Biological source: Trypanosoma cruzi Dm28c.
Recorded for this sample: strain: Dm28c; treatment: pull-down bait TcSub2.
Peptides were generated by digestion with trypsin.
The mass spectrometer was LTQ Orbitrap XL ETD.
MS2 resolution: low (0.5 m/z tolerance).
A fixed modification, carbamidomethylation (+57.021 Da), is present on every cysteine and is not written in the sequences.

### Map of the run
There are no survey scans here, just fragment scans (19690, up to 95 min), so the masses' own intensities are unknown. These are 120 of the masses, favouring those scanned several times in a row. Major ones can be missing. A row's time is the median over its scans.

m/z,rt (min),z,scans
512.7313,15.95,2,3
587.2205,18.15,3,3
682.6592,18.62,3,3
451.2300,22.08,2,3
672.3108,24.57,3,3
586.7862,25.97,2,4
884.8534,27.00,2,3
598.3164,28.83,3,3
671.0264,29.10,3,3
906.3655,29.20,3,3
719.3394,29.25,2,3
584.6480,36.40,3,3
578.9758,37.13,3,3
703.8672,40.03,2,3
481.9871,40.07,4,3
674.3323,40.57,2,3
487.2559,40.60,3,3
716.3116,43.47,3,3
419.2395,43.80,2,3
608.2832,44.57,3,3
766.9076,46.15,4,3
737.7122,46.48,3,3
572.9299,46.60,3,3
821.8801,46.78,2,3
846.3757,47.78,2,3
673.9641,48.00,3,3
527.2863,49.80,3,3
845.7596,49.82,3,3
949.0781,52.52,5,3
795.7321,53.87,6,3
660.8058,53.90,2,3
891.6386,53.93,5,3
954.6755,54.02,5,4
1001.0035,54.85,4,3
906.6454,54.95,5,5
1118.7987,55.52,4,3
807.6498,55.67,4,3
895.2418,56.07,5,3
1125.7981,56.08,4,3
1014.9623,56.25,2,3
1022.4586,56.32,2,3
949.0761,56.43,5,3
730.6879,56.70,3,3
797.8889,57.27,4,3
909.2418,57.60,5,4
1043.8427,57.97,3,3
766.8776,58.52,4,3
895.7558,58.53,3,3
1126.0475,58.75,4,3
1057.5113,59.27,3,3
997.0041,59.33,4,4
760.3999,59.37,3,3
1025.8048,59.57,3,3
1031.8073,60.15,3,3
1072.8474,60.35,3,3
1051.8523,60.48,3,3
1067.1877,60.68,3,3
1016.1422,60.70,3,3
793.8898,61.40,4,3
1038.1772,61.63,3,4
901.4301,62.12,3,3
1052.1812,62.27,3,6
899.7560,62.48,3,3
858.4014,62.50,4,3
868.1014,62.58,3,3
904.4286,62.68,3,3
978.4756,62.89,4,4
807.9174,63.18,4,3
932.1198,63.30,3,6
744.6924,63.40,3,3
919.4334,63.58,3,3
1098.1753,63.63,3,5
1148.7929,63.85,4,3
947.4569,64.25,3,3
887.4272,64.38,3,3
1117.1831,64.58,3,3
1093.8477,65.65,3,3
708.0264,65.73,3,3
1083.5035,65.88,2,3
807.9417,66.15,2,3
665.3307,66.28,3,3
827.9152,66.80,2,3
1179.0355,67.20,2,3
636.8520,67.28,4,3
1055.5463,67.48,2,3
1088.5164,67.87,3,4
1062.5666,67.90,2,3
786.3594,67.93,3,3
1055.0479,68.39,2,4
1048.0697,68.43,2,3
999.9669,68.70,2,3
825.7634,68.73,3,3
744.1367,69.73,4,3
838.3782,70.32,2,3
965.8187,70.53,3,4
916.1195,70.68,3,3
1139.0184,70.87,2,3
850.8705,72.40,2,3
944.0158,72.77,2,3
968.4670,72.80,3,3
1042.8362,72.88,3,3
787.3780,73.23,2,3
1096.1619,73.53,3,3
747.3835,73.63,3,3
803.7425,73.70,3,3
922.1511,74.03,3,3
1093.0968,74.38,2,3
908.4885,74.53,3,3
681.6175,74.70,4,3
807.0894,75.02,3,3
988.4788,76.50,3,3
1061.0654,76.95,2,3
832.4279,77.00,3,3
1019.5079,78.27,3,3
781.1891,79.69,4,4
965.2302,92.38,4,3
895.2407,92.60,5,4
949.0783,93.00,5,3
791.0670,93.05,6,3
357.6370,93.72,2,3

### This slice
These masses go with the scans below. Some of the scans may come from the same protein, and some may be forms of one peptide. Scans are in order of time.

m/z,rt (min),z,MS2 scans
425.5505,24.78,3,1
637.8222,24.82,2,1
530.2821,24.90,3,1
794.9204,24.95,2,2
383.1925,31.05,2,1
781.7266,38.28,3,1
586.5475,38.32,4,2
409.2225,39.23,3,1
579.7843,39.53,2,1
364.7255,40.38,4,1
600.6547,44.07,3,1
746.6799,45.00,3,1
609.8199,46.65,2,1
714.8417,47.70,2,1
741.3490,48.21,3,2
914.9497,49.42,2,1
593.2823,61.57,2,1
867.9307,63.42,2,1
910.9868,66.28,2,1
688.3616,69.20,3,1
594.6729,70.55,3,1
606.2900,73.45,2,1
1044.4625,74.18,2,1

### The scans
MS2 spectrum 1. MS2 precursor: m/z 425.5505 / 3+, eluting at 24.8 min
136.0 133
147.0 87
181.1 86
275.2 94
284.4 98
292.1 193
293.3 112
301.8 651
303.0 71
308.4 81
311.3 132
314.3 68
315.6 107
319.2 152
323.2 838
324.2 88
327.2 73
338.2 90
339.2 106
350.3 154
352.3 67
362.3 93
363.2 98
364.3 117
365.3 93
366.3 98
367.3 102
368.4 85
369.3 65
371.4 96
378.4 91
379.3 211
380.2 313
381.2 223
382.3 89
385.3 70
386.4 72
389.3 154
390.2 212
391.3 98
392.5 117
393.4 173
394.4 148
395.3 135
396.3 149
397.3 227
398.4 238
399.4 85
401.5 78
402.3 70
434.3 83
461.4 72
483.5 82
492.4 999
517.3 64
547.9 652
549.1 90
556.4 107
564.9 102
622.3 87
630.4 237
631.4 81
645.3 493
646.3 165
Fragment ions:
147.0 → y1 +K
319.2 → y3 +GD
434.3 → y4 +D
645.3 → y6 +PN
323.2 → y6++
492.4 → y9++ +KPI
292.1 → b2 +YQ
517.3 → b4 +KP
630.4 → b5 +I
364.3 → b6++ +P
564.9 → b10++
314.3 → y6-H2O++
631.4 → b5 isotope
646.3 → y6 isotope
Peptide call: YQKPIPNDGDK (99%)
Source protein: RRM domain-containing protein (C4B63_8g41, A0A2V2VTT6)

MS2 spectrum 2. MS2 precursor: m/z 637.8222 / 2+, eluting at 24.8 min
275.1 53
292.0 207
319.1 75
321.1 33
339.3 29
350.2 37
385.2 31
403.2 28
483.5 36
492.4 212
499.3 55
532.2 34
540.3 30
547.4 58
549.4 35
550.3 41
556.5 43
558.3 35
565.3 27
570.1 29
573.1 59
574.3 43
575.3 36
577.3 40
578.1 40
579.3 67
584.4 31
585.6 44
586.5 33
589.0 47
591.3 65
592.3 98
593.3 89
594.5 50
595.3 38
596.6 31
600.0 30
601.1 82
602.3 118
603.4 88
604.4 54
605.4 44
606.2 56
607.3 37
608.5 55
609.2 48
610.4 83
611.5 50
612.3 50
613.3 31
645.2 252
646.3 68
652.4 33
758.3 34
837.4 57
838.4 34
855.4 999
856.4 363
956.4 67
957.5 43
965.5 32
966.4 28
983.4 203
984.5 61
Same neutral mass as scan 1, in a different charge state and at about the same time. The peaks in common include that scan's b2, y3, y6 and y9++.
Fragment ions:
319.1 → y3 +GDK
645.2 → y6 +PND
758.3 → y7 +I
855.4 → y8 +P
983.4 → y9 +K
492.4 → y9++
292.0 → b2 +YQ
956.4 → b8
837.4 → y8-H2O
499.3 → b4-H2O
602.3 → a5
646.3 → y6 isotope
856.4 → y8 isotope
957.5 → b8 isotope
984.5 → y9 isotope
Peptide call: YQKPIPNDGDK (99%)
Source protein: RRM domain-containing protein (C4B63_8g41, A0A2V2VTT6)

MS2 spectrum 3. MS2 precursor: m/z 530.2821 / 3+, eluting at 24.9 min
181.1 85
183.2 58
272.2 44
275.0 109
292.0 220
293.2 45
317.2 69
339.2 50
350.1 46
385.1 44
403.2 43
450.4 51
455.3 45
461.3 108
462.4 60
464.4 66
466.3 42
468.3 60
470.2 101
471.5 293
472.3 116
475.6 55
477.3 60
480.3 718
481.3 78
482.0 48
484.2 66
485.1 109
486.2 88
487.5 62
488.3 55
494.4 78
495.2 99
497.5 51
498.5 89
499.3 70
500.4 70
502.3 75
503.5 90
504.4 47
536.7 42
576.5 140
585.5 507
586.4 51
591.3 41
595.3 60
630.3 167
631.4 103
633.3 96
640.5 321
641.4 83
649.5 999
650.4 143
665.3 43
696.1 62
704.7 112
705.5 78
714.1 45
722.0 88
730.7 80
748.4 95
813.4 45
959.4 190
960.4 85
Against scan 2, the neutral mass is about 314.19 Da heavier. The peaks in common include that scan's b2. Shifted by that mass, divided by the ion's charge: that scan's y3 to 633.3 (y6 here), y6 to 959.4 (y9 here), y9++ to 649.5 (y12++ here).
Fragment ions:
461.3 → y4
633.3 → y6 +GD
748.4 → y7 +D
959.4 → y9 +PN
480.3 → y9++
536.7 → y10++ +I
585.5 → y11++ +P
649.5 → y12++ +K
292.0 → b2 +YQ
630.3 → b5 +KPI
722.0 → b13++
640.5 → y12-H2O++
275.0 → b2-NH3
403.2 → b3-NH3
499.3 → b4-H2O
576.5 → y11-H2O++ or y5
960.4 → y9 isotope
Peptide call: YQKPIPNDGDKVSK (99%)
Source protein: RRM domain-containing protein (C4B63_8g41, A0A2V2VTT6)

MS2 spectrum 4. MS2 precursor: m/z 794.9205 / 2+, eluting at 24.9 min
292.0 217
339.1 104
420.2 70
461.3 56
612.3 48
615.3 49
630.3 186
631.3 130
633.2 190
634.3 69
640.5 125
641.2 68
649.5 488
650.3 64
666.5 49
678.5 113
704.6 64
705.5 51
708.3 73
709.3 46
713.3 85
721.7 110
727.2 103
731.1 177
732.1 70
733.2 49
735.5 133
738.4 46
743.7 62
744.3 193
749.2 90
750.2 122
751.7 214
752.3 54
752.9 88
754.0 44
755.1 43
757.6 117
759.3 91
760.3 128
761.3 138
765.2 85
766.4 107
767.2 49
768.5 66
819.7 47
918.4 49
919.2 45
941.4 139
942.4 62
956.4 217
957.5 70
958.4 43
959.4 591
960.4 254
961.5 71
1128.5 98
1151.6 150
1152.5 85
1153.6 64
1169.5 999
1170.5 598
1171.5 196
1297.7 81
Same neutral mass as scan 3, in a different charge state and at about the same time. Recurring here: scan 3's b2, b5, y4, y6, y9 and y12++.
Fragment ions:
461.3 → y4
633.2 → y6 +GD
959.4 → y9 +PND
1169.5 → y11 +PI
1297.7 → y12 +K
649.5 → y12++
713.3 → y13++ +Q
292.0 → b2 +YQ
420.2 → b3 +K
630.3 → b5 +PI
727.2 → b6 +P
956.4 → b8 +ND
1128.5 → b10 +GD
615.3 → y6-H2O
941.4 → y9-H2O
1151.6 → y11-H2O
612.3 → b5-H2O
634.3 → y6 isotope
957.5 → b8 isotope
960.4 → y9 isotope
1170.5 → y11 isotope
Peptide call: YQKPIPNDGDKVSK (99%)
Source protein: RRM domain-containing protein (C4B63_8g41, A0A2V2VTT6)

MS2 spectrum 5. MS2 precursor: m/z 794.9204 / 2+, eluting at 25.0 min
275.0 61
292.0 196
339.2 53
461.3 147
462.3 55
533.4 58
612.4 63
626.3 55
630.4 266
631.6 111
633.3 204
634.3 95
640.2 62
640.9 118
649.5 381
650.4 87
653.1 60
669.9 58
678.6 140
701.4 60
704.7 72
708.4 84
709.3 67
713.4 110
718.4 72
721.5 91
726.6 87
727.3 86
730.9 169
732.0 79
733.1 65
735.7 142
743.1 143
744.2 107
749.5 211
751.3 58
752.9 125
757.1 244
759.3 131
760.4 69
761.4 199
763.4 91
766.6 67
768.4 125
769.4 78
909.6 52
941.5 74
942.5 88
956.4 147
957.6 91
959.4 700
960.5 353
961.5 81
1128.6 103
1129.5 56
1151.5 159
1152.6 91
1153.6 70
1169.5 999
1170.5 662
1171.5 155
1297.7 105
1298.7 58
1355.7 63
The same precursor as scan 4 and at about the same time. Recurring here: that scan's b8, b10, y4, y6, y9, y11, y12 and y12++.
Fragment ions:
461.3 → y4
633.3 → y6 +GD
959.4 → y9 +PND
1169.5 → y11 +PI
1297.7 → y12 +K
649.5 → y12++
292.0 → b2 +YQ
630.4 → b5 +KPI
727.3 → b6 +P
956.4 → b8 +ND
1128.6 → b10 +GD
1355.7 → b12 +KV
941.5 → y9-H2O
942.5 → y9-NH3
1151.5 → y11-H2O
275.0 → b2-NH3
612.4 → b5-H2O
462.3 → y4 isotope
631.6 → b5 isotope
634.3 → y6 isotope
957.6 → b8 isotope
960.5 → y9 isotope
1129.5 → b10 isotope
1152.6 → y11-H2O isotope
1170.5 → y11 isotope
1298.7 → y12 isotope
Peptide call: YQKPIPNDGDKVSK (99%)
Source protein: RRM domain-containing protein (C4B63_8g41, A0A2V2VTT6)

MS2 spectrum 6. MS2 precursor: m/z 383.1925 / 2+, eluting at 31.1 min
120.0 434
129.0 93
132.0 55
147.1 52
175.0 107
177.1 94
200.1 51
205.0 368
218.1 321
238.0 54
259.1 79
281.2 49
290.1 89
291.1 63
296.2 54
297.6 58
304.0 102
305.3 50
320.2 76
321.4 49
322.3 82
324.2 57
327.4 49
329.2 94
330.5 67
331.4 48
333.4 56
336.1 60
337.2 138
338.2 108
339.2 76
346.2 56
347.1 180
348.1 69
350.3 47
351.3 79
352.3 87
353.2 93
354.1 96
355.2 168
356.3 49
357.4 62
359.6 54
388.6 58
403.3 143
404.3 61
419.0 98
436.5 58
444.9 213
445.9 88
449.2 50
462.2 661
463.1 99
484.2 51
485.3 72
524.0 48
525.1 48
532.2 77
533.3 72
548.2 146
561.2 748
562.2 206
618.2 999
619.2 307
Fragment ions:
147.1 → y1 +K
218.1 → y2 +A
347.1 → y3 +E
462.2 → y4 +D
561.2 → y5 +V
618.2 → y6 +G
205.0 → b2 +FG
304.0 → b3 +V
419.0 → b4 +D
548.2 → b5 +E
129.0 → y1-H2O
200.1 → y2-H2O
329.2 → y3-H2O
177.1 → a2
463.1 → y4 isotope
562.2 → y5 isotope
Peptide call: FGVDEAK (99%)
Source protein: Putative elongation factor 2 (C4B63_13g152, A0A2V2VV12)

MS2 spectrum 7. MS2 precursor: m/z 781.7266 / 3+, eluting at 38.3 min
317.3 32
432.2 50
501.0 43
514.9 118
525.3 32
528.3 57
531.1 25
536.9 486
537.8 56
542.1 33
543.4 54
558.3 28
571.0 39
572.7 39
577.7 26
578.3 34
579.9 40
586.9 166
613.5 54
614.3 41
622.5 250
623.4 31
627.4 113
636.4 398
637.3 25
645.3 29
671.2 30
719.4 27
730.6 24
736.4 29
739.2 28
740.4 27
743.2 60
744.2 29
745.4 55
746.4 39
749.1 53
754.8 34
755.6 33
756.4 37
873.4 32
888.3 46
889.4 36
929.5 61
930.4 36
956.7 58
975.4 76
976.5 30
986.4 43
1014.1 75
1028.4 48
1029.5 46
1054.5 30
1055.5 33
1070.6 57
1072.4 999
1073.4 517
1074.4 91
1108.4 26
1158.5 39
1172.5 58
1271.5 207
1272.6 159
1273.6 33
Fragment ions:
317.3 → y3 +IGK
432.2 → y4 +D
645.3 → y6 +NV
888.3 → y8 +NE
975.4 → y9 +S
1072.4 → y10 +P
536.9 → y10++
929.5 → b8
1028.4 → b9 +V
514.9 → b9++
1172.5 → b11 +SG
586.9 → b11++
1271.5 → b12 +V
636.4 → b12++
756.4 → y7-H2O
1054.5 → y10-H2O
627.4 → b12-H2O++
930.4 → b8 isotope
976.5 → y9 isotope
1073.4 → y10 isotope
1272.6 → b12 isotope
Peptide call: KEEKDIGEVSGVPSNENVDIGK (99%)
Source protein: RRM domain-containing protein (C4B63_8g41, A0A2V2VTT6)

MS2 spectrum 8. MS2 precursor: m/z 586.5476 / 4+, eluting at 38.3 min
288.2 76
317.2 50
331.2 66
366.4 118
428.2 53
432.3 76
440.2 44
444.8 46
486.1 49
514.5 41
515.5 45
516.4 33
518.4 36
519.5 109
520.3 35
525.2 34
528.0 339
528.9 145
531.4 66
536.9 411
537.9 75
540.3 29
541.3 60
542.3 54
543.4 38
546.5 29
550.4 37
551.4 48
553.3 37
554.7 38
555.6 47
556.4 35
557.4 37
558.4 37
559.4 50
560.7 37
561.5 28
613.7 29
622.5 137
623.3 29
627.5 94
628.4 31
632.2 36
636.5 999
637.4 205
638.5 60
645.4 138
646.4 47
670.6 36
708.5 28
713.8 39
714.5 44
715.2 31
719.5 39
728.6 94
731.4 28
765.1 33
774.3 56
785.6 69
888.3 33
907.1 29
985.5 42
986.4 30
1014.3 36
Same neutral mass as scan 7, at another charge and at about the same time. Shared peaks include that scan's b12++, y3, y4, y6 and y10++.
Fragment ions:
317.2 → y3 +IGK
432.3 → y4 +D
531.4 → y5 +V
645.4 → y6 +N
536.9 → y10++
636.5 → b12++
728.6 → b14++ +PS
627.5 → b12-H2O++
646.4 → y6 isotope
Peptide call: KEEKDIGEVSGVPSNENVDIGK (99%)
Source protein: RRM domain-containing protein (C4B63_8g41, A0A2V2VTT6)

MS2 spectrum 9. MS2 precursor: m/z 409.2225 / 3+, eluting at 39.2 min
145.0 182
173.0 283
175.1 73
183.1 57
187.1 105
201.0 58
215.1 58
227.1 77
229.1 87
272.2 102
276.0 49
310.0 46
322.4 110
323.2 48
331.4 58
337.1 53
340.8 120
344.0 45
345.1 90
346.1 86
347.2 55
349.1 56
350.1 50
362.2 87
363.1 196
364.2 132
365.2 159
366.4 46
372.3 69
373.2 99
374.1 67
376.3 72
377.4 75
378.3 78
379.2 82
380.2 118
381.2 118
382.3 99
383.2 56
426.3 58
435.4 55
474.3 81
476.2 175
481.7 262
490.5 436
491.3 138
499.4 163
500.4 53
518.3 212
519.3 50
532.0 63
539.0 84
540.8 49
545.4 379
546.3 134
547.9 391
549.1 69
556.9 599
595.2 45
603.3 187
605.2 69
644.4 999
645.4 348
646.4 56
Fragment ions:
175.1 → y1 +R
518.3 → y4 +ETL
435.4 → y7++ +HTL
499.4 → y8++ +Q
556.9 → y9++ +D
229.1 → b2 +LD
595.2 → b5 +QHT
490.5 → y8-H2O++
547.9 → y9-H2O++
476.2 → b4-H2O
519.3 → y4 isotope
Peptide call: LDQHTLETLR (90%)
Source protein: Guanine nucleotide-binding protein beta subunit-like protein (TCDM_00894, V5C0S8)

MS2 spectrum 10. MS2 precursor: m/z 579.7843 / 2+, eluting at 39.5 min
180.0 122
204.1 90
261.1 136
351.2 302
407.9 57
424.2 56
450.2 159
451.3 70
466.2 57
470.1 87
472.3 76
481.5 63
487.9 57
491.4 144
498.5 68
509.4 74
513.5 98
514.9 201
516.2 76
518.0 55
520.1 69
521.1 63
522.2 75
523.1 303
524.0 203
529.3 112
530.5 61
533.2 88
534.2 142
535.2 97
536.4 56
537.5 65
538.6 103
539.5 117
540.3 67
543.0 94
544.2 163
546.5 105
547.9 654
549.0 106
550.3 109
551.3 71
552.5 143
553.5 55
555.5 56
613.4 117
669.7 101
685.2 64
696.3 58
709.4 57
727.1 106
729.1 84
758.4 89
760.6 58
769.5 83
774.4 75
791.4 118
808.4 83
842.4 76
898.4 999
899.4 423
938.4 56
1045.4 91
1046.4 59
Fragment ions:
204.1 → y2 +GK
351.2 → y3 +F
450.2 → y4 +V
613.4 → y5 +Y
898.4 → y8 +GNN
1045.4 → y9 +M[+15.9949]
523.1 → y9++
261.1 → b2 +IM[+15.9949]
808.4 → b7
791.4 → b7-NH3
938.4 → b8-NH3
899.4 → y8 isotope
1046.4 → y9 isotope
Peptide call: IM[+15.9949]GNNYVFGK (99%)
Source protein: Putative elongation factor 2 (C4B63_13g152, A0A2V2VV12)

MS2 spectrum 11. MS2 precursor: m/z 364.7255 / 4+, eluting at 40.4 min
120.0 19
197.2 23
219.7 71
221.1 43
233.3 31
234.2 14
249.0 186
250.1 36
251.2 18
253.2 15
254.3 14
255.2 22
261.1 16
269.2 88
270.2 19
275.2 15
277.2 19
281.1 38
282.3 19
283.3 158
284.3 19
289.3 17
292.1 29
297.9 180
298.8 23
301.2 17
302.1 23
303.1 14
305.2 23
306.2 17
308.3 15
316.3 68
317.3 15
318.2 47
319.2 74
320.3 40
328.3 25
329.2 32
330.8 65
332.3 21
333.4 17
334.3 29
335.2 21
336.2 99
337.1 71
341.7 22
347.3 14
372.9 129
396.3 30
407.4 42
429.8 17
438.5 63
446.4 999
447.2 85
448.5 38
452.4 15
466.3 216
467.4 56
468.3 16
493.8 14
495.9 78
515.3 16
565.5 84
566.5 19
Fragment ions:
372.9 → y6++
249.0 → y6+++
446.4 → y7++ +F
297.9 → y7+++
495.9 → y8++ +V
466.3 → b4
565.5 → b5 +V
283.3 → b5++
467.4 → b4 isotope
566.5 → b5 isotope
Peptide call: IRPVVFINKVDR (98%)
Source protein: Putative elongation factor 2 (C4B63_13g152, A0A2V2VV12)

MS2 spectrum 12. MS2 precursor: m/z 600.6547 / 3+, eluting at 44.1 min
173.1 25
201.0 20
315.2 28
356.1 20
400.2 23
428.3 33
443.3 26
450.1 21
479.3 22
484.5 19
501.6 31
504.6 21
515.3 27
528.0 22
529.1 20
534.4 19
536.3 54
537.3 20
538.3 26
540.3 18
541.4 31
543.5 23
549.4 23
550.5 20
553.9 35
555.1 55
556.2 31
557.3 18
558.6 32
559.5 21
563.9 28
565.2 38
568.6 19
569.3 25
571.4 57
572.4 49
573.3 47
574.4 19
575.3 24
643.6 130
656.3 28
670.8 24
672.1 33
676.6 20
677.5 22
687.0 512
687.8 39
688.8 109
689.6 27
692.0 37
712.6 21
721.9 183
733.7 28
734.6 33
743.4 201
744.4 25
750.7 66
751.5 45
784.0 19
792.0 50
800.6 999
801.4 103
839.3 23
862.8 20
Fragment ions:
536.3 → y9++
643.6 → y11++ +LT
687.0 → y12++ +S
743.4 → y13++ +I
315.2 → b3 +SLN
428.3 → b4 +I
515.3 → b5 +S
800.6 → y14++ or b8
Peptide call: SLNISLTADEREQVPK (90%)
Source protein: Putative elongation factor 2 (C4B63_13g152, A0A2V2VV12)

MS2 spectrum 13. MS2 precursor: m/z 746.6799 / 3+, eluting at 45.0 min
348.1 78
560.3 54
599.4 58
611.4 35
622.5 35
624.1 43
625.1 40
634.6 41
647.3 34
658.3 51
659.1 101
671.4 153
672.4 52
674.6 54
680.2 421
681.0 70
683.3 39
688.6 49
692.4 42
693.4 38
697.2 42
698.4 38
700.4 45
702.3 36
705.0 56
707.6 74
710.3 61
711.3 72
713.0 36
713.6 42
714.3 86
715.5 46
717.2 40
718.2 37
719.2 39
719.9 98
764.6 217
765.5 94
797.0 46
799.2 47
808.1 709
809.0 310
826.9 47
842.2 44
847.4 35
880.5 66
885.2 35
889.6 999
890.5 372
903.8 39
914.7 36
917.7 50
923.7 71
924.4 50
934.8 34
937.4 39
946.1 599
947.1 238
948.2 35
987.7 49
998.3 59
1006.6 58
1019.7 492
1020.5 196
Fragment ions:
671.4 → y12++
764.6 → y14++ +GE
808.1 → y15++ +S
889.6 → y16++ +Y
946.1 → y17++ +L
1019.7 → y18++ +M[+15.9949]
680.2 → y18+++
348.1 → b3 +AEM[+15.9949]
711.3 → b6 +LYS
Peptide call: AEM[+15.9949]LYSGESGPDDKYYVGIK (90%)
Source protein: Putative elongation factor 2 (C4B63_13g152, A0A2V2VV12)

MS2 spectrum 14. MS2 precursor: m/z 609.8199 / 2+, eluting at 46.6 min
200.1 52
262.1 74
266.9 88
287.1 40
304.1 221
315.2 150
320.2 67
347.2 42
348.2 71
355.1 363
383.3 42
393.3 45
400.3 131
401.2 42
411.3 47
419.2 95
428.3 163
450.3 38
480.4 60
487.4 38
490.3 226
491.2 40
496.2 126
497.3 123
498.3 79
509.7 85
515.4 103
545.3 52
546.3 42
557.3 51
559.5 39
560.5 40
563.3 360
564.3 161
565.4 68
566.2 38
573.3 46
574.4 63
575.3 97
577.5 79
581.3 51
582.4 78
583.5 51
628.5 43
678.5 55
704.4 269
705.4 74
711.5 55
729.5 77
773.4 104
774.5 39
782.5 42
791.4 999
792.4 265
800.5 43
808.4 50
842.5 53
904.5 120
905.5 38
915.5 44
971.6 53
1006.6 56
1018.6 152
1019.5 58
Against scan 12, the neutral mass is about 581.32 Da lighter. The peaks in common include scan 12's b3, b4 and b5.
Fragment ions:
304.1 → y2 +ER
419.2 → y3 +D
490.3 → y4 +A
704.4 → y6 +LT
791.4 → y7 +S
904.5 → y8 +I
1018.6 → y9 +N
509.7 → y9++
315.2 → b3 +SLN
428.3 → b4 +I
515.4 → b5 +S
628.5 → b6 +L
729.5 → b7 +T
800.5 → b8 +A
915.5 → b9 +D
573.3 → y5-H2O
574.4 → y5-NH3
773.4 → y7-H2O
411.3 → b4-NH3
711.5 → b7-H2O
782.5 → b8-H2O
400.3 → a4
491.2 → y4 isotope
705.4 → y6 isotope
774.5 → y7-H2O isotope
792.4 → y7 isotope
905.5 → y8 isotope
1019.5 → y9 isotope
Peptide call: SLNISLTADER (99%)
Source protein: Putative elongation factor 2 (C4B63_13g152, A0A2V2VV12)

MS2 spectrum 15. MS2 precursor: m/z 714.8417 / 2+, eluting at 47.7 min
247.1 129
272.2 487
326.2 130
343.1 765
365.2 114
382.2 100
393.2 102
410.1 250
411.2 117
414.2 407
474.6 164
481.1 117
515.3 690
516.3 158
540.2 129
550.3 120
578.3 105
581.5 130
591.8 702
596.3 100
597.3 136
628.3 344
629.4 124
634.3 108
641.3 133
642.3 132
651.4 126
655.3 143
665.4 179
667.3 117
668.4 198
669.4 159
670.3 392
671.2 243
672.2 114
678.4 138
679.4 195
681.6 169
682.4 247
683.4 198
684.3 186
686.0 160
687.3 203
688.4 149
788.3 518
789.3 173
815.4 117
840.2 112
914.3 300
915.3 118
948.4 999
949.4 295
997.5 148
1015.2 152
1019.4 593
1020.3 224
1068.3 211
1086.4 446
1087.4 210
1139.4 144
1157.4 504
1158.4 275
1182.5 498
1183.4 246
Fragment ions:
272.2 → y2 +PR
343.1 → y3 +A
414.2 → y4 +A
515.3 → y5 +T
628.3 → y6 +L
788.3 → y7 +C
948.4 → y8 +C
1019.4 → y9 +A
1182.5 → y10 +Y
591.8 → y10++
665.4 → y11++ +F
247.1 → b2 +VF
410.1 → b3 +Y
481.1 → b4 +A
641.3 → b5 +C
914.3 → b7 +CL
1015.2 → b8 +T
1086.4 → b9 +A
1157.4 → b10 +A
1068.3 → b9-H2O
1139.4 → b10-H2O
382.2 → a3
516.3 → y5 isotope
629.4 → y6 isotope
789.3 → y7 isotope
915.3 → b7 isotope
949.4 → y8 isotope
1020.3 → y9 isotope
1087.4 → b9 isotope
1158.4 → b10 isotope
1183.4 → y10 isotope
Peptide call: VFYACCLTAAPR (99%)
Source protein: Putative elongation factor 2 (C4B63_13g152, A0A2V2VV12)

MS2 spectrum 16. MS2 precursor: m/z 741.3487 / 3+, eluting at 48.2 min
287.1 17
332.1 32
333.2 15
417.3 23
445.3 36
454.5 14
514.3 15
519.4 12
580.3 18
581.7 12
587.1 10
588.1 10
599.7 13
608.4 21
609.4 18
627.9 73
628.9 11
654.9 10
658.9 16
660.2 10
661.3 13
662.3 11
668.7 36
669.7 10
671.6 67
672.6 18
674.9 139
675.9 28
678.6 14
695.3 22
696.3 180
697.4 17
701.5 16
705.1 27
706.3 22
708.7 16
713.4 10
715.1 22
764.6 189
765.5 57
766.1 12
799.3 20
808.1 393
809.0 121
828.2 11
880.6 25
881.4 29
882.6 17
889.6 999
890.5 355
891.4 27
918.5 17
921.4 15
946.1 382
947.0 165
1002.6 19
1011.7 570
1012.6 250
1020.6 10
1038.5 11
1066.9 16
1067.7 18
Against scan 13, this peptide measures about 15.99 Da lighter. Shared peaks include scan 13's y12++, y14++, y15++, y16++ and y17++. Moved by the same mass, divided by the ion's charge: that scan's b3 to 332.1, b6 to 695.3, y18++ to 1011.7, y18+++ to 674.9.
Fragment ions:
627.9 → y11++
671.6 → y12++ +S
764.6 → y14++ +GE
808.1 → y15++ +S
889.6 → y16++ +Y
946.1 → y17++ +L
1011.7 → y18++ +M
674.9 → y18+++
332.1 → b3 +AEM
445.3 → b4 +L
608.4 → b5 +Y
695.3 → b6 +S
881.4 → b8 +GE
880.6 → y16-H2O++
417.3 → a4
Peptide call: AEMLYSGESGPDDKYYVGIK (90%)
Source protein: Putative elongation factor 2 (C4B63_13g152, A0A2V2VV12)

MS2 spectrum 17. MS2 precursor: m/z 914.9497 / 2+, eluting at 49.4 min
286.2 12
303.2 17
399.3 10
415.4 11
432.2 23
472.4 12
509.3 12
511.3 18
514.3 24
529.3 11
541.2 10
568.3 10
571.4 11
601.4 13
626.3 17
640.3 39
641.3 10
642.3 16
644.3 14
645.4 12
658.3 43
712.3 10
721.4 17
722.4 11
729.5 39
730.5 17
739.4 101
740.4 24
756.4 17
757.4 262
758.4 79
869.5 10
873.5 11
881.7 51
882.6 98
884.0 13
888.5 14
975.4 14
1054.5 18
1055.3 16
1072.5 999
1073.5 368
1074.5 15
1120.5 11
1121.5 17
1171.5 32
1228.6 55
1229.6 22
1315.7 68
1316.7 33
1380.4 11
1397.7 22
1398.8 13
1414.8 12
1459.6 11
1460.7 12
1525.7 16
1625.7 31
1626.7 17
Against scan 7, this peptide measures about 514.27 Da lighter. Recurring here: scan 7's y4 and y10. Moved by the same mass: that scan's b11 to 658.3 (b7 here), b12 to 757.4 (b8 here).
Fragment ions:
432.2 → y4
1072.5 → y10
1171.5 → y11 +V
1228.6 → y12 +G
1315.7 → y13 +S
658.3 → b7
757.4 → b8 +V
1625.7 → b16
640.3 → b7-H2O
739.4 → b8-H2O
729.5 → a8
641.3 → b7-H2O isotope
758.4 → b8 isotope
1073.5 → y10 isotope
1229.6 → y12 isotope
1316.7 → y13 isotope
1626.7 → b16 isotope
Peptide call: DIGEVSGVPSNENVDIGK (99%)
Source protein: RRM domain-containing protein (C4B63_8g41, A0A2V2VTT6)

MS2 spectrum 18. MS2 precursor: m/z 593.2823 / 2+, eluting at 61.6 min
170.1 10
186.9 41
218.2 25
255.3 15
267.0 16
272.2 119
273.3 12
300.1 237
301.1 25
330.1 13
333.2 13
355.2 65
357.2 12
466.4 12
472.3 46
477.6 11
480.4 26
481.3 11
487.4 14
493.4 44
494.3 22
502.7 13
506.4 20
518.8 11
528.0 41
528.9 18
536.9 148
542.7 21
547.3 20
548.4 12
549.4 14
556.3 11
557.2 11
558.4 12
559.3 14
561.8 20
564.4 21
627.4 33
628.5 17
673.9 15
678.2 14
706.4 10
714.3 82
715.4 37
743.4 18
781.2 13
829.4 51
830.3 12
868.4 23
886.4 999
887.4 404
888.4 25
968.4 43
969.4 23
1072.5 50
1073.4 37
Fragment ions:
218.2 → y2 +AK
333.2 → y3 +D
480.4 → y4 +F
627.4 → y5 +F
714.3 → y6 +S
829.4 → y7 +D
886.4 → y8 +G
1072.5 → y9 +W
536.9 → y9++
300.1 → b2 +LW
472.3 → b4 +GD
706.4 → b6 +SF
968.4 → b8 +FD
868.4 → y8-H2O
272.2 → a2
481.3 → y4 isotope
628.5 → y5 isotope
715.4 → y6 isotope
830.3 → y7 isotope
887.4 → y8 isotope
969.4 → b8 isotope
1073.4 → y9 isotope
Peptide call: LWGDSFFDAK (99%)
Source protein: Putative elongation factor 2 (C4B63_13g152, A0A2V2VV12)

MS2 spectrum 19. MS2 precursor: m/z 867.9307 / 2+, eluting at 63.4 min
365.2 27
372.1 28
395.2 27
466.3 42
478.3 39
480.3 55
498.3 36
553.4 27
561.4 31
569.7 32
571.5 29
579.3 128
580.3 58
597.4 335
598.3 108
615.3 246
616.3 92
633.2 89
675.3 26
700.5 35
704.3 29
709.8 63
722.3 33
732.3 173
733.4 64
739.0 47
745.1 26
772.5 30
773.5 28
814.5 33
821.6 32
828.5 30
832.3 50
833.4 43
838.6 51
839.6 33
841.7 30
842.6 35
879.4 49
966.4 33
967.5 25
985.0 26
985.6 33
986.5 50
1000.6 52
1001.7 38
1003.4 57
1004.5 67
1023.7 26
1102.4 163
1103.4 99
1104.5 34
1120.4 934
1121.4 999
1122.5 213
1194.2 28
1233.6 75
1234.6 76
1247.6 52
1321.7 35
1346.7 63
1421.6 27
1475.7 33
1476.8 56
Fragment ions:
675.3 → y6
732.3 → y7 +G
879.4 → y8 +F
966.4 → y9 +S
1120.4 → y11 +PG
1233.6 → y12 +L
1421.6 → y14 +TS
615.3 → b6
1003.4 → b10
372.1 → y3-H2O
1102.4 → y11-H2O
597.4 → b6-H2O
828.5 → a9
598.3 → b6-H2O isotope
616.3 → b6 isotope
733.4 → y7 isotope
967.5 → y9 isotope
1103.4 → y11-H2O isotope
Peptide call: VTLTSLPGSFGGEVENQ (99%)
Source protein: RRM domain-containing protein (C4B63_8g41, A0A2V2VTT6)

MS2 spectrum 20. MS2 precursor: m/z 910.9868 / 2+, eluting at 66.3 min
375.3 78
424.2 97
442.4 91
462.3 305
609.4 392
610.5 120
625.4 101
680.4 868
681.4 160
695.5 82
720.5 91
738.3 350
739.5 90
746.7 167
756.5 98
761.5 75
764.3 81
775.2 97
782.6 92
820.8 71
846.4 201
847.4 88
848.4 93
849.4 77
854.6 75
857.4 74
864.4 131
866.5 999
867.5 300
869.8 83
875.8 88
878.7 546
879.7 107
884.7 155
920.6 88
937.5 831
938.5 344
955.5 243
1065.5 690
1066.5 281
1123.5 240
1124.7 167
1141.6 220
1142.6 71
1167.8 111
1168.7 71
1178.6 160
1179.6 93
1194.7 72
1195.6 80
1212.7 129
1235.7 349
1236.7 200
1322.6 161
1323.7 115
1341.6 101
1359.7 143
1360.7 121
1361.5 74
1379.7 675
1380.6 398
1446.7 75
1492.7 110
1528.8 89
Fragment ions:
375.3 → y3 +VTR
462.3 → y4 +S
609.4 → y5 +F
680.4 → y6 +A
866.5 → y7 +W
937.5 → y8 +A
1065.5 → y9 +Q
1178.6 → y10 +L
1235.7 → y11 +G
1322.6 → y12 +S
1379.7 → y13 +G
1492.7 → y14 +I
782.6 → y15++ +A
442.4 → b5
756.5 → b9
955.5 → b11 +QA
1141.6 → b12 +W
1212.7 → b13 +A
1359.7 → b14 +F
1446.7 → b15 +S
848.4 → y7-H2O
424.2 → b5-H2O
625.4 → b8-H2O
1123.5 → b12-H2O
1194.7 → b13-H2O
1195.6 → b13-NH3
1341.6 → b14-H2O
1528.8 → b16-NH3
738.3 → b9-H2O or y14-H2O++
610.5 → y5 isotope
681.4 → y6 isotope
867.5 → y7 isotope
938.5 → y8 isotope
1066.5 → y9 isotope
1142.6 → b12 isotope
1179.6 → y10 isotope
1236.7 → y11 isotope
1323.7 → y12 isotope
1360.7 → b14 isotope
1380.6 → y13 isotope
Peptide call: GTVAIGSGLQAWAFSVTR (99%)
Source protein: Putative elongation factor 2 (C4B63_13g152, A0A2V2VV12)

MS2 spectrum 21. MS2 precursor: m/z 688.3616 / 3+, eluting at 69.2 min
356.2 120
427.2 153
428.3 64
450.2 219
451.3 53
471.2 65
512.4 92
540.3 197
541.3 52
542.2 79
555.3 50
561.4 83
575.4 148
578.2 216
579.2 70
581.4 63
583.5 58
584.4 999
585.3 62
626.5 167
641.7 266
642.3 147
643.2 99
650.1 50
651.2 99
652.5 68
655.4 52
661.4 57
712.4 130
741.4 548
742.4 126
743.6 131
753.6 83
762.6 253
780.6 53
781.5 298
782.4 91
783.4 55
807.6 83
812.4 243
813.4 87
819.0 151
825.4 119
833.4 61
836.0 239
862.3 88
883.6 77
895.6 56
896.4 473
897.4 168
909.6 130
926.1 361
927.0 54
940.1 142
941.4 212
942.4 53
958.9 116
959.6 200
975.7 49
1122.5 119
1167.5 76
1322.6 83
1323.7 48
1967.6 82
Fragment ions:
450.2 → y4
578.2 → y5 +Q
741.4 → y6 +Y
812.4 → y7 +A
941.4 → y8 +E
471.2 → y8++
1167.5 → y10 +PE
584.4 → y10++
641.7 → y11++ +D
762.6 → y13++ +QL
819.0 → y14++ +L
883.6 → y15++ +E
940.1 → y16++ +L
427.2 → b4
540.3 → b5 +L
781.5 → b7 +QL
896.4 → b8 +D
1122.5 → b10 +PE
626.5 → b11++ +E
1322.6 → b12 +A
743.6 → b13++ +Y
807.6 → b14++ +Q
836.0 → b15++ +G
909.6 → b16++ +F
958.9 → b17++ +V
575.4 → y10-H2O++
651.2 → b6-NH3
451.3 → y4 isotope
541.3 → b5 isotope
579.2 → y5 isotope
742.4 → y6 isotope
782.4 → b7 isotope
813.4 → y7 isotope
897.4 → b8 isotope
942.4 → y8 isotope
1323.7 → b12 isotope
Peptide call: AILELQLDPEEAYQGFVK (99%)
Source protein: Putative elongation factor 2 (C4B63_13g152, A0A2V2VV12)

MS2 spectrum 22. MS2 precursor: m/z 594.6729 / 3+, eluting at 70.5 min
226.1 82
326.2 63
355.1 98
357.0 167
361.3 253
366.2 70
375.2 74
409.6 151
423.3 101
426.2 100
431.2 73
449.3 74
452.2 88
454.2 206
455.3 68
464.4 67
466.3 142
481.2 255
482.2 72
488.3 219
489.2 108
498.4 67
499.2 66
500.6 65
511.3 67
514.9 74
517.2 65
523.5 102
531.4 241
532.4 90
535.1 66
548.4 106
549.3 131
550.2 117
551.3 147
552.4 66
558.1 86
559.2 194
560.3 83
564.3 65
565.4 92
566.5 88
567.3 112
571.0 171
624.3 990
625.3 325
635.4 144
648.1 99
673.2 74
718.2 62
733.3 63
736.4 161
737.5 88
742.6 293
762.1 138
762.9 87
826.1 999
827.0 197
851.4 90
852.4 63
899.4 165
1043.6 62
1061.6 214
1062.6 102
Fragment ions:
375.2 → y3 +DKL
488.3 → y4 +L
635.4 → y5 +F
736.4 → y6 +T
851.4 → y7 +D
426.2 → y7++
1061.6 → y9 +PL
531.4 → y9++
742.6 → y13++
511.3 → b5
624.3 → b6 +I
361.3 → b7++ +P
409.6 → b8++ +P
466.3 → b9++ +L
648.1 → b12++ +DTF
762.1 → b14++ +LD
826.1 → b15++ +K
551.3 → b15+++
1043.6 → y9-H2O
514.9 → b10-H2O++
565.4 → b11-H2O++
625.3 → b6 isotope
737.5 → y6 isotope
852.4 → y7 isotope
1062.6 → y9 isotope
Peptide call: GLKPDIPPLDTFLDKL (99%)
Source protein: Putative elongation factor 2 (C4B63_13g152, A0A2V2VV12)

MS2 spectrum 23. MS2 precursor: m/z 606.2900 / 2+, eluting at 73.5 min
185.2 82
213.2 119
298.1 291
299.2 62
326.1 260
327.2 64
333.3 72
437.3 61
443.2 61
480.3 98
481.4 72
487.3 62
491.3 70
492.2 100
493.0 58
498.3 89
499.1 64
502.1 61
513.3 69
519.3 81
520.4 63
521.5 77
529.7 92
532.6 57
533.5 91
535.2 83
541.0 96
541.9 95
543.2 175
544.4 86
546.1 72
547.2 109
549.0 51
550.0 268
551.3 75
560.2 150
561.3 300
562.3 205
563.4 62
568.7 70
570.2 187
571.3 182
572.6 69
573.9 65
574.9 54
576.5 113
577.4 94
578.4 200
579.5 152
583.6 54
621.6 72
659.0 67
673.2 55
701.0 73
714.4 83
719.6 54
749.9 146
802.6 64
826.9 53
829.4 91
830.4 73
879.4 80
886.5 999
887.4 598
Against scan 18, the neutral mass is about 26.02 Da heavier. Shared peaks include scan 18's y3, y4, y6, y7 and y8. Moved by the same mass: scan 18's b2 to 326.1, b4 to 498.3.
Fragment ions:
333.3 → y3 +DAK
480.3 → y4 +F
714.4 → y6 +SF
829.4 → y7 +D
886.5 → y8 +G
326.1 → b2 +[+26.0157]-LW
498.3 → b4 +GD
879.4 → b7 +SFF
298.1 → a2
887.4 → y8 isotope
Peptide call: [+26.0157]-LWGDSFFDAK (60%)
Source protein: Putative elongation factor 2 (C4B63_13g152, A0A2V2VV12), if the peptide is right

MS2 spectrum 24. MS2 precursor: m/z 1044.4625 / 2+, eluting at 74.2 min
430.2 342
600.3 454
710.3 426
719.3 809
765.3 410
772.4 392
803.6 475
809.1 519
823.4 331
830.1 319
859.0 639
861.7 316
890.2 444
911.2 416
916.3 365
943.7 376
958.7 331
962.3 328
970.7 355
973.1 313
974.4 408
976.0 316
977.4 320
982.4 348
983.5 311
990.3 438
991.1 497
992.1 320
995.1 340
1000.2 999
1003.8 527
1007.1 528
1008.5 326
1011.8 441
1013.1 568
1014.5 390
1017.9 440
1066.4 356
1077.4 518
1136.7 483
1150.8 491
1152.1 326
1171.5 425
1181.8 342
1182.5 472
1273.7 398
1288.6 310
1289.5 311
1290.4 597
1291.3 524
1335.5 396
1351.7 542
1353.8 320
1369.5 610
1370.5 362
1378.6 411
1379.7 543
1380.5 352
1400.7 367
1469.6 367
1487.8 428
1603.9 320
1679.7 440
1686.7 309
Fragment ions: nothing assigned
Peptide call: no confident match

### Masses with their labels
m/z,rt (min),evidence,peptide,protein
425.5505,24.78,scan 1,YQKPIPNDGDK,RRM domain-containing protein (A0A2V2VTT6)
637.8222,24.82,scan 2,YQKPIPNDGDK,RRM domain-containing protein (A0A2V2VTT6)
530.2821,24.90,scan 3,YQKPIPNDGDKVSK,RRM domain-containing protein (A0A2V2VTT6)
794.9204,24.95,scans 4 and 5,YQKPIPNDGDKVSK,RRM domain-containing protein (A0A2V2VTT6)
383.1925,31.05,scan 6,FGVDEAK,Putative elongation factor 2 (A0A2V2VV12)
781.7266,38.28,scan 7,KEEKDIGEVSGVPSNENVDIGK,RRM domain-containing protein (A0A2V2VTT6)
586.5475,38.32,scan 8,KEEKDIGEVSGVPSNENVDIGK,RRM domain-containing protein (A0A2V2VTT6)
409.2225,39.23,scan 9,LDQHTLETLR,Guanine nucleotide-binding protein beta subunit-like protein (V5C0S8)
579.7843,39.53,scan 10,IM[+15.9949]GNNYVFGK,Putative elongation factor 2 (A0A2V2VV12)
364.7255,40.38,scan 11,IRPVVFINKVDR,Putative elongation factor 2 (A0A2V2VV12)
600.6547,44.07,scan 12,SLNISLTADEREQVPK,Putative elongation factor 2 (A0A2V2VV12)
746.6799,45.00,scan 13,AEM[+15.9949]LYSGESGPDDKYYVGIK,Putative elongation factor 2 (A0A2V2VV12)
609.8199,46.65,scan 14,SLNISLTADER,Putative elongation factor 2 (A0A2V2VV12)
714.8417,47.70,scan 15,VFYACCLTAAPR,Putative elongation factor 2 (A0A2V2VV12)
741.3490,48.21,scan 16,AEMLYSGESGPDDKYYVGIK,Putative elongation factor 2 (A0A2V2VV12)
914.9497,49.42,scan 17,DIGEVSGVPSNENVDIGK,RRM domain-containing protein (A0A2V2VTT6)
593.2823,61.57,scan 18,LWGDSFFDAK,Putative elongation factor 2 (A0A2V2VV12)
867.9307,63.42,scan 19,VTLTSLPGSFGGEVENQ,RRM domain-containing protein (A0A2V2VTT6)
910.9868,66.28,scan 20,GTVAIGSGLQAWAFSVTR,Putative elongation factor 2 (A0A2V2VV12)
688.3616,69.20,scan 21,AILELQLDPEEAYQGFVK,Putative elongation factor 2 (A0A2V2VV12)
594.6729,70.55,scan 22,GLKPDIPPLDTFLDKL,Putative elongation factor 2 (A0A2V2VV12)
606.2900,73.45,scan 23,[+26.0157]-LWGDSFFDAK (uncertain),"Putative elongation factor 2 (A0A2V2VV12), if the peptide is right"
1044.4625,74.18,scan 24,unknown,-

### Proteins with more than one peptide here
- Scans 1, 2, 3, 4, 5, 7, 8, 17 and 19: 5 peptides of RRM domain-containing protein (C4B63_8g41, A0A2V2VTT6). These scans cover residues 205-257 of its 257 residues.
- Scans 6, 10, 11, 12, 13, 14, 15, 16, 18, 20, 21 and 22: 11 peptides of Putative elongation factor 2 (C4B63_13g152, A0A2V2VV12). These scans cover residues 149-178, 205-222, 231-237, 242-251, 300-315, 351-370, 413-422, 716-727 and 831-846 of its 846 residues. Scan 23 may belong here too.